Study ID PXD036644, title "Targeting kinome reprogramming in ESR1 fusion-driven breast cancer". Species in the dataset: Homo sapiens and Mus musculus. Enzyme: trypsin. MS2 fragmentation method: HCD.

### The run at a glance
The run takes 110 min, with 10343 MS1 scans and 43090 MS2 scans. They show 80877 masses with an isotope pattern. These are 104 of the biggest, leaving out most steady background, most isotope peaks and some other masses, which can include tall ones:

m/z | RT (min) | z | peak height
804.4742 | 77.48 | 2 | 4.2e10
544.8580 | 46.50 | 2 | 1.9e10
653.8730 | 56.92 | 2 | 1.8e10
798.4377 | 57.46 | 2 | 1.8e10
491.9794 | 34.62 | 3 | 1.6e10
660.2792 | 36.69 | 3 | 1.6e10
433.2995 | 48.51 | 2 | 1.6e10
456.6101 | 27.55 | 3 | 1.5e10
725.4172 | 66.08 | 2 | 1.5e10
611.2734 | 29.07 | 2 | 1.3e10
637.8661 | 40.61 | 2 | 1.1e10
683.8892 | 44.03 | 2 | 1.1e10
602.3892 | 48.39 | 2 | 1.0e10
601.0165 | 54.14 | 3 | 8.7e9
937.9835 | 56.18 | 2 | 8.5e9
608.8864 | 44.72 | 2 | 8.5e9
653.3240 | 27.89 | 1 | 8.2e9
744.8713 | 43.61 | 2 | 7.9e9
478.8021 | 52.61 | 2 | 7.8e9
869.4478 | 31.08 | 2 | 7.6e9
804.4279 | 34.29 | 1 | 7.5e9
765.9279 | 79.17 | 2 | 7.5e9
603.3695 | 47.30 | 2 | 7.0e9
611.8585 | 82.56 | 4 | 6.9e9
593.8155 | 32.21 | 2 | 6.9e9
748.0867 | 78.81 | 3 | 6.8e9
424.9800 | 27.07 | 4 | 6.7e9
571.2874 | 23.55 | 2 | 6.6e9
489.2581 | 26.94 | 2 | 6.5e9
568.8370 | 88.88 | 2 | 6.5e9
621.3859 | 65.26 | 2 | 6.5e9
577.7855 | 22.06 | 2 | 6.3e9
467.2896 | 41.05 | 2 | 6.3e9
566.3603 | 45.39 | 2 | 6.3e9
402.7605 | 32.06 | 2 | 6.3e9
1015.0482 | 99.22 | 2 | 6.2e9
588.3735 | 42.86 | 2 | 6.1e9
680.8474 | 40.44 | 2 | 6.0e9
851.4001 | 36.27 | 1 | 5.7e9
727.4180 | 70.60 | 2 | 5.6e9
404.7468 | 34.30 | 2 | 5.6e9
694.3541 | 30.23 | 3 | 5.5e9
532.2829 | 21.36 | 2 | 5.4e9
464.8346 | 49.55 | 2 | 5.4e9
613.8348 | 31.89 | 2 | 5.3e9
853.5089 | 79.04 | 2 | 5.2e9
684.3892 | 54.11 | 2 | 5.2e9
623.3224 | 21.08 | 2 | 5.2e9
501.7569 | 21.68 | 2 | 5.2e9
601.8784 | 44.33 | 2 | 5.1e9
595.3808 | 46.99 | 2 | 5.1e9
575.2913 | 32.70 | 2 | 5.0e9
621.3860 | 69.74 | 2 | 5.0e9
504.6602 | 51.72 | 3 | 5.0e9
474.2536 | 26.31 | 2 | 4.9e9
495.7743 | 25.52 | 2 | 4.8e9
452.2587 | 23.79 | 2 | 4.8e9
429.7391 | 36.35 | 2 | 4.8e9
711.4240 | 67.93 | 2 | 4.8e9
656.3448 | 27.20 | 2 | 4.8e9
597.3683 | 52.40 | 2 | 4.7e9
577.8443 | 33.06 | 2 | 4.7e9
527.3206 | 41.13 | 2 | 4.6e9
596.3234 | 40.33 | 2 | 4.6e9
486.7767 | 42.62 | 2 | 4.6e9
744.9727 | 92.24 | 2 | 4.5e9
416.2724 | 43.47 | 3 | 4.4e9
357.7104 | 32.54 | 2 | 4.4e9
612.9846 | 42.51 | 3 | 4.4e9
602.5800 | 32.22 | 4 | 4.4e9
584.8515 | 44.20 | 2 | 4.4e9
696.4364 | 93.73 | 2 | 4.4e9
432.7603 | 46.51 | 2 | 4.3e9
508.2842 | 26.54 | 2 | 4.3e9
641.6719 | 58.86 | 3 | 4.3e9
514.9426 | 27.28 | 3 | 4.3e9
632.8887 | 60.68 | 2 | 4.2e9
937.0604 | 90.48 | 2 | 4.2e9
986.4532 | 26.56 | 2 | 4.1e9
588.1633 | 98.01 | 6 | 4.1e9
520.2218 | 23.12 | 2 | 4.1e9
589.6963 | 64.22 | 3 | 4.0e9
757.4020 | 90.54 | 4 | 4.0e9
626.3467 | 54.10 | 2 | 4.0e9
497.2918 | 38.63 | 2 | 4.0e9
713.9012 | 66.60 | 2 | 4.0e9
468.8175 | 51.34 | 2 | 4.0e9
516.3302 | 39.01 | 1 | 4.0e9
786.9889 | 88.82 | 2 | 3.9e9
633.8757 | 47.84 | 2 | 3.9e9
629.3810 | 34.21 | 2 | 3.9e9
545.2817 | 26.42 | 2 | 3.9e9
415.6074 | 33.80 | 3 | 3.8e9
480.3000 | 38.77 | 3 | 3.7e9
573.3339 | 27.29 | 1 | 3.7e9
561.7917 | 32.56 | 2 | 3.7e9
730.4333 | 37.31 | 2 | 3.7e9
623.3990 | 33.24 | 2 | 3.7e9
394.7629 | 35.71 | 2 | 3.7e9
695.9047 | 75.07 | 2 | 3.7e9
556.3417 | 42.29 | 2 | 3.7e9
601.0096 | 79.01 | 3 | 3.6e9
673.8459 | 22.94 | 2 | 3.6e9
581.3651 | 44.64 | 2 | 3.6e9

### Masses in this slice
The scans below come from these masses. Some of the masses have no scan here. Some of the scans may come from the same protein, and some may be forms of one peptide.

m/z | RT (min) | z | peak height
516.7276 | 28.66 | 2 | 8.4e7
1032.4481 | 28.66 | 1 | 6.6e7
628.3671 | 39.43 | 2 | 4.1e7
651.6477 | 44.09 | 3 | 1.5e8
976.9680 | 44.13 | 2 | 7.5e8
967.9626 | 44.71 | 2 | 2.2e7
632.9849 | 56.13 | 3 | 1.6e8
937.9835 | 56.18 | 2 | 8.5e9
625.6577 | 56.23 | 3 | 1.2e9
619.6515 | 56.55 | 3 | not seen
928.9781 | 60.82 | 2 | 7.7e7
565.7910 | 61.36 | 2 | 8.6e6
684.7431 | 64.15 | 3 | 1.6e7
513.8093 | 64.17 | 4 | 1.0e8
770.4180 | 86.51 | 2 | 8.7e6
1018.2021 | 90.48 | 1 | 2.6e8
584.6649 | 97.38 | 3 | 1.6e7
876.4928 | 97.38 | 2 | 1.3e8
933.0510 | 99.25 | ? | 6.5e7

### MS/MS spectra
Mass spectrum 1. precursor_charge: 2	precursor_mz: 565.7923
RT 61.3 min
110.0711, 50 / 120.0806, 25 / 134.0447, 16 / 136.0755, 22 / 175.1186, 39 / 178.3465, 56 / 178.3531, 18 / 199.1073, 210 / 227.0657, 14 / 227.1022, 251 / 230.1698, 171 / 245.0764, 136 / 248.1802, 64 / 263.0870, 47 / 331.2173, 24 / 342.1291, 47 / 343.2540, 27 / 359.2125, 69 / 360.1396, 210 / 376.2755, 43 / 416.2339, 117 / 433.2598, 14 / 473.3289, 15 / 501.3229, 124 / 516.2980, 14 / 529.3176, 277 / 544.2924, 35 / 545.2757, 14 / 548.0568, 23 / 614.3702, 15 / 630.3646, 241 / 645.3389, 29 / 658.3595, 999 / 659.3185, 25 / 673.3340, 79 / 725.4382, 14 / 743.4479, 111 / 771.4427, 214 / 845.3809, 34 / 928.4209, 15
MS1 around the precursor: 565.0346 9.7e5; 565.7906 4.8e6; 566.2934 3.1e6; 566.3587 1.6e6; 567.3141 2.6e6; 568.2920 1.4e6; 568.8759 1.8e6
Possible sequences: {"[+229.1629]-EGLELPED": "high"}
Source protein: Heat shock protein HSP 90-beta (HSP90AB1, P08238, Homo sapiens) (or a close relative)
Marked peaks: 658.3595 = b4+, 529.3176 = b3+, 227.1022 = internal PE, 630.3646 = a4+, 771.4427 = b5+, 199.1073 = internal PE-CO, 360.1396 = y3+, 230.1698 = cleaved tag, 245.0764 = y2-H2O+, 501.3229 = a3+, 416.2339 = b2+, 743.4479 = a5+, 359.2125 = b1+, 263.0870 = y2+, 342.1291 = y3-H2O+, 331.2173 = a1+, 134.0447 = y1+

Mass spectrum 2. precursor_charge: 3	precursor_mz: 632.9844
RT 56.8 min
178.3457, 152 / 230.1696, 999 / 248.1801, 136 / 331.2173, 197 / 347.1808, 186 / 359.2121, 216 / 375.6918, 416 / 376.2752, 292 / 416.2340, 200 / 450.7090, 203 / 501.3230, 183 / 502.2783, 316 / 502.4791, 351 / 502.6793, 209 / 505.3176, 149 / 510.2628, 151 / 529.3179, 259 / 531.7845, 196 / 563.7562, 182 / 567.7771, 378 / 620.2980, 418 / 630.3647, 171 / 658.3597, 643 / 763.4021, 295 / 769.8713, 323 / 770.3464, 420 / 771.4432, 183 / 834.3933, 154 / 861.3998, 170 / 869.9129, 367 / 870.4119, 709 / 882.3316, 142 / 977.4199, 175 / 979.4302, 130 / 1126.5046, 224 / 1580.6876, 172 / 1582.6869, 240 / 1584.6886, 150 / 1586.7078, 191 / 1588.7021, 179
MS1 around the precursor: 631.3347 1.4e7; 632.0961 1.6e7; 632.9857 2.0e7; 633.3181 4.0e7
Compared with scan 1, the neutral mass is about 766.36 Da heavier. The peaks in common include scan 1's b1+, b2+, b3+, b4+ and b5+. Shifted by that mass: scan 1's y3+ to 1126.5046 (y7+ here).
Possible sequences: {"[+229.1629]-EGLELPEDEEEK[+229.1629] with a sodium ion in place of a proton (+21.982 Da) (unlocalised)": "fairly high"}
Source protein: Heat shock protein HSP 90-beta (HSP90AB1, P08238, Homo sapiens) (or a close relative)
Marked peaks: 230.1696 = cleaved tag, 658.3597 = b4+, 620.2980 = y8++, 769.8713 = y11++, 763.4021 = y4+, 376.2752 = y1+, 529.3179 = b3+, 1126.5046 = y7+, 359.2121 = b1+, 450.7090 = y5++, 416.2340 = b2+, 331.2173 = a1+, 771.4432 = b5+, 501.3230 = a3+, 563.7562 = y7++, 630.3647 = a4+, 505.3176 = y2+

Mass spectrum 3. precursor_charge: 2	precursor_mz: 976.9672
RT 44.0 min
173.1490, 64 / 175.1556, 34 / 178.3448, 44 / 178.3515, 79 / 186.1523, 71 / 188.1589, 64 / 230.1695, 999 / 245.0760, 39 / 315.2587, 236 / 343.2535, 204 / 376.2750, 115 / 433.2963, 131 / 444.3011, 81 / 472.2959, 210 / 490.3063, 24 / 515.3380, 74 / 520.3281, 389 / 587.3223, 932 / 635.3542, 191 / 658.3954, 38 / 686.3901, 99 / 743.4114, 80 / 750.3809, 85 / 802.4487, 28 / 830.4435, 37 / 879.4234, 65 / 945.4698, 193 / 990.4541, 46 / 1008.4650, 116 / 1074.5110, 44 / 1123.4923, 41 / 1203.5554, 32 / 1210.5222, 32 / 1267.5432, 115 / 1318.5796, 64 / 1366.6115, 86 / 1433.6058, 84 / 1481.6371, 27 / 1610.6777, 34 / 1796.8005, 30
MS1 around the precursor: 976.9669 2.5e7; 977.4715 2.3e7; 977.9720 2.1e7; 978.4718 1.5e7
Possible sequences: {"[+229.1629]-IEDVGSDEEDDSGK[+229.1629]": "high"}
Source protein: Heat shock protein HSP 90-beta (HSP90AB1, P08238, Homo sapiens) (or a close relative)
Marked peaks: 230.1695 = cleaved tag, 587.3223 = b3+, 520.3281 = y3+, 315.2587 = a1+, 472.2959 = b2+, 343.2535 = b1+, 945.4698 = b7+, 635.3542 = y4+, 433.2963 = y2+, 1008.4650 = y7+, 376.2750 = y1+, 1267.5432 = y10+, 686.3901 = b4+, 1366.6115 = y11+, 750.3809 = y5+, 1433.6058 = b11+, 444.3011 = a2+, 743.4114 = b5+, 879.4234 = y6+, 1318.5796 = b10+, 990.4541 = y7-H2O+, 1074.5110 = b8+, 1123.4923 = y8+, 245.0760 = internal ED, 658.3954 = a4+, 830.4435 = b6+, 1610.6777 = y13+, 1210.5222 = y9+, 1203.5554 = b9+, 802.4487 = a6+, 1481.6371 = y12+

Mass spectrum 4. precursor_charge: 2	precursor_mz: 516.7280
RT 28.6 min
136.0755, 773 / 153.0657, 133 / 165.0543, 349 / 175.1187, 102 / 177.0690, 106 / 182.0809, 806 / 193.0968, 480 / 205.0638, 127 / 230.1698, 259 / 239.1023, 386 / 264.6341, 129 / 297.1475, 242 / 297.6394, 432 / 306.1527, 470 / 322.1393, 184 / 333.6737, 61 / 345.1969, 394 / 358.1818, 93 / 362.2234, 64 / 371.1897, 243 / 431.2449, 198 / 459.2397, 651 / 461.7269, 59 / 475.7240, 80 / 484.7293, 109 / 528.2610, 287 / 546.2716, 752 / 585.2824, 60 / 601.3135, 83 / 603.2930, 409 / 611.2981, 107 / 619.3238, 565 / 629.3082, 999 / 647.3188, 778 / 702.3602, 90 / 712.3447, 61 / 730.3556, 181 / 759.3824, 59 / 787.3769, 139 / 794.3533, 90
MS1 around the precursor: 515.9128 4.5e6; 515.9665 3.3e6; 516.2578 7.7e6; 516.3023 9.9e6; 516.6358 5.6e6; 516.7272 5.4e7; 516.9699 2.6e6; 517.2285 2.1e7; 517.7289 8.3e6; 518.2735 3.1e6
Possible sequences: {"[+229.1629]-DNSTM[+15.9949]GY": "high"}
Source protein: Heat shock protein HSP 90-beta (HSP90AB1, P08238, Homo sapiens) (or a close relative)
Marked peaks: 629.3082 = b4-H2O+, 182.0809 = y1+, 647.3188 = b4+, 136.0755 = Imm-Y, 546.2716 = b3+, 459.2397 = b2+, 619.3238 = a4+, 345.1969 = b1+, 239.1023 = y2+, 528.2610 = b3-H2O+, 230.1698 = cleaved tag, 431.2449 = a2+, 322.1393 = y3-CH4SO+, 730.3556 = b5-CH4SO+, 787.3769 = b6-CH4SO+, 205.0638 = internal M[+15.9949]G, 484.7293 = precursor-CH4SO++, 177.0690 = internal M[+15.9949]G-CO, 794.3533 = b5+

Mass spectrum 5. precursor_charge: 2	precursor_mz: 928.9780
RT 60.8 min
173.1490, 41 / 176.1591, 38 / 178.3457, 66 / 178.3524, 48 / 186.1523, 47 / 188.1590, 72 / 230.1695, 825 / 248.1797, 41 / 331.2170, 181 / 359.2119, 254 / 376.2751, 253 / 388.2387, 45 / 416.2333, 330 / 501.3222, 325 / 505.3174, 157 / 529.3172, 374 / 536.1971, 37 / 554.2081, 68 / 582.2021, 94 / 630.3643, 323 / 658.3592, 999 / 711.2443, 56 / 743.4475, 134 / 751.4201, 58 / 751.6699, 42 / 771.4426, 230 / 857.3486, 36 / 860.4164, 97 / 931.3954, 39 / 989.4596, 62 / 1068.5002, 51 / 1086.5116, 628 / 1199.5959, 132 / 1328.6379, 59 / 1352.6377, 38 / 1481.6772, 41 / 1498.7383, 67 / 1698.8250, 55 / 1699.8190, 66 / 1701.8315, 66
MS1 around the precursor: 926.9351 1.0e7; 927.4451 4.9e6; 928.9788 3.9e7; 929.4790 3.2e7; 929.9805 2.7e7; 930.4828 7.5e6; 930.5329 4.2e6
Compared with scan 2, the neutral mass is about 39.99 Da lighter. Shared peaks include that scan's b1+, b2+, b3+, b4+, b5+, y1+ and y2+. Shifted by that mass: that scan's y7+ to 1086.5116.
Possible sequences: {"[+229.1629]-EGLELPED[-18.0106]EEEK[+229.1629]": "medium", "[+229.1629]-EGLELPEDE[-18.0106]EEK[+229.1629]": "very low", "[+229.1629]-EGLELPEDEE[-18.0106]EK[+229.1629]": "very low"}
Localization is not certain.
Source protein: Heat shock protein HSP 90-beta (HSP90AB1, P08238, Homo sapiens) (or a close relative)
Marked peaks, taking the likeliest candidate: 658.3592 = b4+, 230.1695 = cleaved tag, 1086.5116 = y7+, 529.3172 = b3+, 416.2333 = b2+, 501.3222 = a3+, 630.3643 = a4+, 359.2119 = b1+, 376.2751 = y1+, 771.4426 = b5+, 331.2170 = a1+, 505.3174 = y2+, 743.4475 = a5+, 1199.5959 = y8+, 860.4164 = y5+, 582.2021 = internal PED[-18.0106]EE, 1498.7383 = y11+, 989.4596 = y6+, 1328.6379 = y9+, 711.2443 = internal PED[-18.0106]EEE, 1068.5002 = y7-H2O+, 388.2387 = a2+, 1481.6772 = b11+, 1352.6377 = b10+

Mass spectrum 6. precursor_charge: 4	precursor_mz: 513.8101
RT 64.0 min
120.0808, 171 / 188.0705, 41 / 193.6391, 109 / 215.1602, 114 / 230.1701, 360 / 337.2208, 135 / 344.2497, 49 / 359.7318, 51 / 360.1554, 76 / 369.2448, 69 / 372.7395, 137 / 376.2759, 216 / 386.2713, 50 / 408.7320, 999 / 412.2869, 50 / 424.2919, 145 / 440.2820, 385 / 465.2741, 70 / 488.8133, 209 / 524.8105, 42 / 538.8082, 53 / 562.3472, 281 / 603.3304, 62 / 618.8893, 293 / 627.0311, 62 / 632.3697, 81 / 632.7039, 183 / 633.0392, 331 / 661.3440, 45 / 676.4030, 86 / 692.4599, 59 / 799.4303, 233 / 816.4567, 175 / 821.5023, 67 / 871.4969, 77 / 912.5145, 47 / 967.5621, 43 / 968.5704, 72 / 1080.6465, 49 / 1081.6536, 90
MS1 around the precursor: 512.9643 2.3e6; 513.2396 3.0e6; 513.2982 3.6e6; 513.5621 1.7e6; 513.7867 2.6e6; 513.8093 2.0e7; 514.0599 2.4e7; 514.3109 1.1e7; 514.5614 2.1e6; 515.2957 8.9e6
Possible sequences: {"[+229.1629]-RAPFDLFENK[+229.1629]K[+229.1629]": "high"}
Source protein: Heat shock protein HSP 90-beta (HSP90AB1, P08238, Homo sapiens) (or a close relative)
Marked peaks: 408.7320 = b5++, 440.2820 = b2-NH3+, 230.1701 = cleaved tag, 618.8893 = y6++, 562.3472 = y5++, 799.4303 = b5-NH3+, 376.2759 = y1+, 488.8133 = y4++, 816.4567 = b5+, 120.0808 = Imm-F, 424.2919 = y3++, 193.6391 = b1++, 676.4030 = y7++, 360.1554 = internal PFD, 465.2741 = b6++, 603.3304 = b8++, 538.8082 = b7++, 386.2713 = b1+, 912.5145 = b6-NH3+

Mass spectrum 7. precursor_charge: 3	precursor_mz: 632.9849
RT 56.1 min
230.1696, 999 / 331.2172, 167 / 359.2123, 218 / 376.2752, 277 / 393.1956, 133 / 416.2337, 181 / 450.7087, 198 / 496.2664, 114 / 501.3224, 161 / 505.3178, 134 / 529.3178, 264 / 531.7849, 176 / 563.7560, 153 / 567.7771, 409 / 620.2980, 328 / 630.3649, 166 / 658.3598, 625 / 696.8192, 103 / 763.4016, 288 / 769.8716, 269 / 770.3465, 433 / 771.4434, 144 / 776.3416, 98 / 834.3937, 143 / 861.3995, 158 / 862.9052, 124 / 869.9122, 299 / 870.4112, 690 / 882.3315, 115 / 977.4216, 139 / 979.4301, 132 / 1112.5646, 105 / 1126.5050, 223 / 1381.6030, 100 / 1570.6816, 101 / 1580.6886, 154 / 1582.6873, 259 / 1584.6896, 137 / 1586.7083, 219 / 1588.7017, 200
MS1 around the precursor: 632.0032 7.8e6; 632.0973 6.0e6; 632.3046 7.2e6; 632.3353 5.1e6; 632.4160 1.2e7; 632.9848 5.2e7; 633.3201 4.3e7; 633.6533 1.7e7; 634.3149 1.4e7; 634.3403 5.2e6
The same precursor as scan 2. A modification may sit on another residue here, which would move the fragments between the two sites. The peaks in common include that scan's b5+, y1+, y2+, y5++, y7+, y7++, y8++ and y11++.
Possible sequences: {"[+229.1629]-EGLELPEDEEEK[+229.1629], carrying a sodium ion in place of a proton (+21.982 Da) at an undetermined site": "fairly high"}
Source protein: Heat shock protein HSP 90-beta (HSP90AB1, P08238, Homo sapiens) (or a close relative)
Marked peaks: 230.1696 = cleaved tag, 658.3598 = b4+, 620.2980 = y8++, 376.2752 = y1+, 769.8716 = y11++, 529.3178 = b3+, 1126.5050 = y7+, 359.2123 = b1+, 450.7087 = y5++, 416.2337 = b2+, 331.2172 = a1+, 630.3649 = a4+, 501.3224 = a3+, 563.7560 = y7++, 771.4434 = b5+, 505.3178 = y2+, 393.1956 = y4++, 1112.5646 = b8+

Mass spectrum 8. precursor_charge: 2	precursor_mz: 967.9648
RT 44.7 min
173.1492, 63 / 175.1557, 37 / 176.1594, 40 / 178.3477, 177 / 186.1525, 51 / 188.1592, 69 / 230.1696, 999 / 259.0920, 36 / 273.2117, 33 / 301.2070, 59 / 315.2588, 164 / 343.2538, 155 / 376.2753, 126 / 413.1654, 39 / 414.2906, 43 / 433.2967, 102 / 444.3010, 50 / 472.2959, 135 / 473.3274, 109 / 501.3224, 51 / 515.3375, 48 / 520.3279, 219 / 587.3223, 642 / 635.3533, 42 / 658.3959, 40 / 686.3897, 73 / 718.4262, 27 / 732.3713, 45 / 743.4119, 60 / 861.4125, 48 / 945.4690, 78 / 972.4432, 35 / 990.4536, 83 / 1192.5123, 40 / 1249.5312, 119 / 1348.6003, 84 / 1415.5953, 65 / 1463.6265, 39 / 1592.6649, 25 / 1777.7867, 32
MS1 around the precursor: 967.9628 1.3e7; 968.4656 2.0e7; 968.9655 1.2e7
Against scan 3, the neutral mass is about 18.00 Da lighter. Shared peaks include scan 3's b3+, b4+, b5+, b7+, y1+, y2+, y3+ and y4+. Shifted by that mass: scan 3's b11+ to 1415.5953, y5+ to 732.3713, y6+ to 861.4125, y7+ to 990.4536, y9+ to 1192.5123.
Possible sequences: {"[+229.1629]-IEDVGSDEED[-18.0106]DSGK[+229.1629]": "fairly high"}
Source protein: Heat shock protein HSP 90-beta (HSP90AB1, P08238, Homo sapiens) (or a close relative)
Marked peaks: 230.1696 = cleaved tag, 587.3223 = b3+, 520.3279 = y3+, 315.2588 = a1+, 343.2538 = b1+, 472.2959 = b2+, 376.2753 = y1+, 1249.5312 = y10+, 433.2967 = y2+, 1348.6003 = y11+, 990.4536 = y7+, 945.4690 = b7+, 686.3897 = b4+, 1415.5953 = b11+, 743.4119 = b5+, 444.3010 = a2+, 861.4125 = y6+, 732.3713 = y5+, 635.3533 = y4+, 658.3959 = a4+, 1192.5123 = y9+, 1463.6265 = y12+, 259.0920 = internal EE, 972.4432 = y7-H2O+, 1592.6649 = y13+

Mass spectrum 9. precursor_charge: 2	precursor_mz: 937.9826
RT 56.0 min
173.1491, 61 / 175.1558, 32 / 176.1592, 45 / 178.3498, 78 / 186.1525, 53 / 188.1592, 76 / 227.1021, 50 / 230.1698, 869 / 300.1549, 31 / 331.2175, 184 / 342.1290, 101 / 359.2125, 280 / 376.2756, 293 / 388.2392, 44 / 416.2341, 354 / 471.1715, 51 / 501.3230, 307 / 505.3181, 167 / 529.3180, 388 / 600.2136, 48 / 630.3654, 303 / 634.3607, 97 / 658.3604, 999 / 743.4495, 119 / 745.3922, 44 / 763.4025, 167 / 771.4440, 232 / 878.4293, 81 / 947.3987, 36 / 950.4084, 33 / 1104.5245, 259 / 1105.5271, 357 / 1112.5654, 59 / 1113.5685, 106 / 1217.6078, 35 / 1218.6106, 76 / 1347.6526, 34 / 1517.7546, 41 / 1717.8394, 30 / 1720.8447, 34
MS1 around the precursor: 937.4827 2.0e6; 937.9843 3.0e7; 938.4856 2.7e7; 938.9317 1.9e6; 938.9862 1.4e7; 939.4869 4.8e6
Compared with scan 2, the neutral mass is about 21.98 Da lighter. The peaks in common include that scan's b1+, b2+, b3+, b4+, b5+, y1+, y2+ and y4+. Moved by the same mass: that scan's y7+ to 1104.5245.
Possible sequences: {"[+229.1629]-EGLELPEDEEEK[+229.1629]": "high"}
Source protein: Heat shock protein HSP 90-beta (HSP90AB1, P08238, Homo sapiens) (or a close relative)
Marked peaks: 658.3604 = b4+, 230.1698 = cleaved tag, 529.3180 = b3+, 1105.5271 = y7+ isotope, 416.2341 = b2+, 501.3230 = a3+, 630.3654 = a4+, 376.2756 = y1+, 359.2125 = b1+, 1104.5245 = y7+, 771.4440 = b5+, 331.2175 = a1+, 505.3181 = y2+, 763.4025 = y4+, 743.4495 = a5+, 342.1290 = internal PED, 634.3607 = y3+, 878.4293 = y5+, 1112.5654 = b8+, 471.1715 = internal PEDE, 227.1021 = internal PE, 600.2136 = internal PEDEE, 745.3922 = y4-H2O+, 388.2392 = a2+, 1217.6078 = y8+, 300.1549 = internal GLE

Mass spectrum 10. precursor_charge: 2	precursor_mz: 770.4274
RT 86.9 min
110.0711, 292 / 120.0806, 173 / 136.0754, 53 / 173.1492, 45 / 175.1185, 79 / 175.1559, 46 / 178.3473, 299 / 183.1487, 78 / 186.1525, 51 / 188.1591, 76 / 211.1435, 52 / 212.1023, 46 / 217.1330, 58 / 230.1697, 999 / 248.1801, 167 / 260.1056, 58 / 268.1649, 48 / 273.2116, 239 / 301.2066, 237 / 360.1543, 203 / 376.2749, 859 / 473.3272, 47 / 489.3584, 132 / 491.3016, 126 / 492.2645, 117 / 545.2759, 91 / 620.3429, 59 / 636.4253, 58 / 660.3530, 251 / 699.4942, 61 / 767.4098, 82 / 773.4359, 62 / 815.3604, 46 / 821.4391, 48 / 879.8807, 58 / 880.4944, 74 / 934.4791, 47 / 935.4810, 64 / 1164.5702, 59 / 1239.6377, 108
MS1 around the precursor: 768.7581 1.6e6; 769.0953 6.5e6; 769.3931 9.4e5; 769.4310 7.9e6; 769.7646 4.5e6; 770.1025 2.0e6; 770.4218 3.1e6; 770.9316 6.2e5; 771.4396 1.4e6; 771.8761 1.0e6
Possible sequences: {"[+229.1629]-APFDLFEN[+0.9840]K[+229.1629]": "high"}
Source protein: Heat shock protein HSP 90-beta (HSP90AB1, P08238, Homo sapiens) (or a close relative)
Marked peaks: 230.1697 = cleaved tag, 376.2749 = y1+, 660.3530 = b4+, 273.2116 = a1+, 301.2066 = b1+, 360.1543 = internal PFD, 120.0806 = Imm-F, 491.3016 = y2+, 1239.6377 = y8+, 767.4098 = y4+, 880.4944 = y5+, 773.4359 = b5+, 620.3429 = y3+, 1164.5702 = b8+

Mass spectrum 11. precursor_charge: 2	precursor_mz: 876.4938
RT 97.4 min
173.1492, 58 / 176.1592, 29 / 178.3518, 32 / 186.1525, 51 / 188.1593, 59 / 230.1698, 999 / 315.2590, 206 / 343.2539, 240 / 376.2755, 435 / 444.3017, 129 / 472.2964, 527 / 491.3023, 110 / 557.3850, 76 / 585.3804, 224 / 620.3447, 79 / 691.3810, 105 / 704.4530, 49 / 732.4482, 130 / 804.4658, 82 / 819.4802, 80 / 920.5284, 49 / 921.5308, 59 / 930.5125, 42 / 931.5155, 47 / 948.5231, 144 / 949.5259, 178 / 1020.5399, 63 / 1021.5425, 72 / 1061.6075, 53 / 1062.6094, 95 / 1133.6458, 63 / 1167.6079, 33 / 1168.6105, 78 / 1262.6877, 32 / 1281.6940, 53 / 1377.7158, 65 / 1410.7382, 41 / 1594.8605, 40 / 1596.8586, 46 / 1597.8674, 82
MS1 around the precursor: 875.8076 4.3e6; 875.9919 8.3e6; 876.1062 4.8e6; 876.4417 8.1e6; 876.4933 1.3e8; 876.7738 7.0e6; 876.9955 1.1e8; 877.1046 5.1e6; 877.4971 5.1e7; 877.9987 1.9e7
Possible sequences: {"[+229.1629]-LELFSELAEDK[+229.1629]": "high"}
Source protein: Heat shock protein HSP 90-beta (HSP90AB1, P08238, Homo sapiens)
Marked peaks: 230.1698 = cleaved tag, 472.2964 = b2+, 376.2755 = y1+, 343.2539 = b1+, 585.3804 = b3+, 315.2590 = a1+, 948.5231 = b6+, 732.4482 = b4+, 444.3017 = a2+, 491.3023 = y2+, 691.3810 = y4+, 804.4658 = y5+, 819.4802 = b5+, 620.3447 = y3+, 557.3850 = a3+, 1021.5425 = y7+ isotope, 1020.5399 = y7+, 1061.6075 = b7+, 920.5284 = a6+, 704.4530 = a4+, 931.5155 = b6-H2O+ isotope, 930.5125 = b6-H2O+, 1167.6079 = y8+, 1262.6877 = y9-H2O+

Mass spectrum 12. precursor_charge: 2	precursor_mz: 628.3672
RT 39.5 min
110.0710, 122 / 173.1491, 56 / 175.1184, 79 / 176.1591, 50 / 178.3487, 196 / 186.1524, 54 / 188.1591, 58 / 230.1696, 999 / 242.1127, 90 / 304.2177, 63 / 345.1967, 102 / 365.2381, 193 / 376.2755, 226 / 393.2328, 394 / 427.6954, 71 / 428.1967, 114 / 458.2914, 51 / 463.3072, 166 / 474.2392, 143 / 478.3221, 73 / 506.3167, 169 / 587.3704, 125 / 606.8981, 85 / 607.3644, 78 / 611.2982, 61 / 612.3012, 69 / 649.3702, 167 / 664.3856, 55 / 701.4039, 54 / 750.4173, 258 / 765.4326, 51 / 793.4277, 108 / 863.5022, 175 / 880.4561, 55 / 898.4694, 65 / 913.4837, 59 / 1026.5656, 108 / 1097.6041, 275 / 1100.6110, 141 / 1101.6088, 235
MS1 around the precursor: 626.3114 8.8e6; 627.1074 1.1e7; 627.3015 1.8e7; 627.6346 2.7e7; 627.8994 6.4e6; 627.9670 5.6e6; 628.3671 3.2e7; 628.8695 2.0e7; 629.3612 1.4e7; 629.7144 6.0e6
Possible sequences: {"[+229.1629]-YITGESK[+229.1629]": "high"}
Source protein: Heat shock protein HSP 90-beta (HSP90AB1, P08238, Homo sapiens) (or a close relative)
Marked peaks: 230.1696 = cleaved tag, 393.2328 = b1+, 750.4173 = y5+, 376.2755 = y1+, 365.2381 = a1+, 863.5022 = y6+, 506.3167 = b2+, 649.3702 = y4+, 463.3072 = y2+, 793.4277 = b5+, 607.3644 = b3+, 478.3221 = a2+, 880.4561 = b6+, 664.3856 = b4+, 765.4326 = a5+

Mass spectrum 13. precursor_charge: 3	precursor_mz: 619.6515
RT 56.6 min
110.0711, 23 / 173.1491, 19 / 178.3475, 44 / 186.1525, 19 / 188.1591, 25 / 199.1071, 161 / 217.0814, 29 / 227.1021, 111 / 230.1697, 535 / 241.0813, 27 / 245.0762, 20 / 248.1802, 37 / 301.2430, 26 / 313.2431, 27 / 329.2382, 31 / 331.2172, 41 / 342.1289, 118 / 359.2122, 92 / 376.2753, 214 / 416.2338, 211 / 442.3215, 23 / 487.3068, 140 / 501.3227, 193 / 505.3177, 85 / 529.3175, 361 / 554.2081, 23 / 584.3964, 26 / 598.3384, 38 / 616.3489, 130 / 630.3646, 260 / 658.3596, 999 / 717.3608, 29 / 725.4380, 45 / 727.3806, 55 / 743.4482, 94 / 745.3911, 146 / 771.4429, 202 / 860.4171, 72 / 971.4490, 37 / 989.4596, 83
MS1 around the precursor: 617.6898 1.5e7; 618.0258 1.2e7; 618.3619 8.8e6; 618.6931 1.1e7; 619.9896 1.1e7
Against scan 9, this peptide measures about 18.02 Da lighter. Recurring here: scan 9's b1+, b2+, b3+, b4+, b5+, y1+ and y2+. Moved by the same mass: that scan's y3+ to 616.3489, y4+ to 745.3911, y5+ to 860.4171.
Possible sequences: {"[+229.1629]-EGLELPEDEE[-18.0106]EK[+229.1629]": "medium", "[+229.1629]-EGLELPEDEEE[-18.0106]K[+229.1629]": "very low"}
Localization is not certain.
Source protein: Heat shock protein HSP 90-beta (HSP90AB1, P08238, Homo sapiens) (or a close relative)
Marked peaks, taking the likeliest candidate: 658.3596 = b4+, 230.1697 = cleaved tag, 529.3175 = b3+, 630.3646 = a4+, 376.2753 = y1+, 416.2338 = b2+, 771.4429 = b5+, 501.3227 = a3+, 199.1071 = internal PE-CO, 745.3911 = y4+, 487.3068 = y2-H2O+, 616.3489 = y3+, 342.1289 = internal PED, 227.1021 = internal PE, 743.4482 = a5+, 359.2122 = b1+, 505.3177 = y2+, 989.4596 = y6+, 860.4171 = y5+, 727.3806 = y4-H2O+, 331.2172 = a1+, 598.3384 = y3-H2O+, 971.4490 = y6-H2O+, 217.0814 = internal ED-CO, 241.0813 = internal EE[-18.0106], 245.0762 = internal ED

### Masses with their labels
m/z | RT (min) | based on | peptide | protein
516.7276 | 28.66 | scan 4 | [+229.1629]-DNSTM[+15.9949]GY | HSP90AB1 (or a close relative)
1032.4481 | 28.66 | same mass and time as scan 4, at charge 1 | [+229.1629]-DNSTM[+15.9949]GY | HSP90AB1 (or a close relative)
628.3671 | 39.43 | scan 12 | [+229.1629]-YITGESK[+229.1629] | HSP90AB1 (or a close relative)
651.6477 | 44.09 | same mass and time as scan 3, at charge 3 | [+229.1629]-IEDVGSDEEDDSGK[+229.1629] | HSP90AB1 (or a close relative)
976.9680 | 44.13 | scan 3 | [+229.1629]-IEDVGSDEEDDSGK[+229.1629] | HSP90AB1 (or a close relative)
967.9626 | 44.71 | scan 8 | [+229.1629]-IEDVGSDEED[-18.0106]DSGK[+229.1629] | HSP90AB1 (or a close relative)
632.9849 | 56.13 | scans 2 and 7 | [+229.1629]-EGLELPEDEEEK[+229.1629] with a sodium ion in place of a proton (+21.982 Da) (unlocalised) | HSP90AB1 (or a close relative)
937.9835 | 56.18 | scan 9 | [+229.1629]-EGLELPEDEEEK[+229.1629] | HSP90AB1 (or a close relative)
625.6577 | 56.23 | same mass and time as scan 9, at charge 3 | [+229.1629]-EGLELPEDEEEK[+229.1629] | HSP90AB1 (or a close relative)
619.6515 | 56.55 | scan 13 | [+229.1629]-EGLELPEDEE[-18.0106]EK[+229.1629] (site uncertain) | HSP90AB1 (or a close relative)
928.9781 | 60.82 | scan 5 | [+229.1629]-EGLELPED[-18.0106]EEEK[+229.1629] (site uncertain) | HSP90AB1 (or a close relative)
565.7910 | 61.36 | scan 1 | [+229.1629]-EGLELPED | HSP90AB1 (or a close relative)
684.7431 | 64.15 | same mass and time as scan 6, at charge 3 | [+229.1629]-RAPFDLFENK[+229.1629]K[+229.1629] | HSP90AB1 (or a close relative)
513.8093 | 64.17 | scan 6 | [+229.1629]-RAPFDLFENK[+229.1629]K[+229.1629] | HSP90AB1 (or a close relative)
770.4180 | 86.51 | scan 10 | [+229.1629]-APFDLFEN[+0.9840]K[+229.1629] | HSP90AB1 (or a close relative)
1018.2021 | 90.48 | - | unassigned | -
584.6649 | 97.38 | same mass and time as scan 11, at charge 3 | [+229.1629]-LELFSELAEDK[+229.1629] | HSP90AB1
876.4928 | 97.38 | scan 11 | [+229.1629]-LELFSELAEDK[+229.1629] | HSP90AB1
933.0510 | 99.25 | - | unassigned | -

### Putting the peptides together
- Scans 1, 2, 3, 4, 5, 6, 7, 8, 9, 10, 11, 12 and 13: 8 peptides of Heat shock protein HSP 90-beta (HSP90AB1, P08238, Homo sapiens). These scans cover residues 250-263, 338-348, 413-423, 485-491, 539-550 and 613-619 of its 724 residues. 7 of the peptides could also come from a close relative.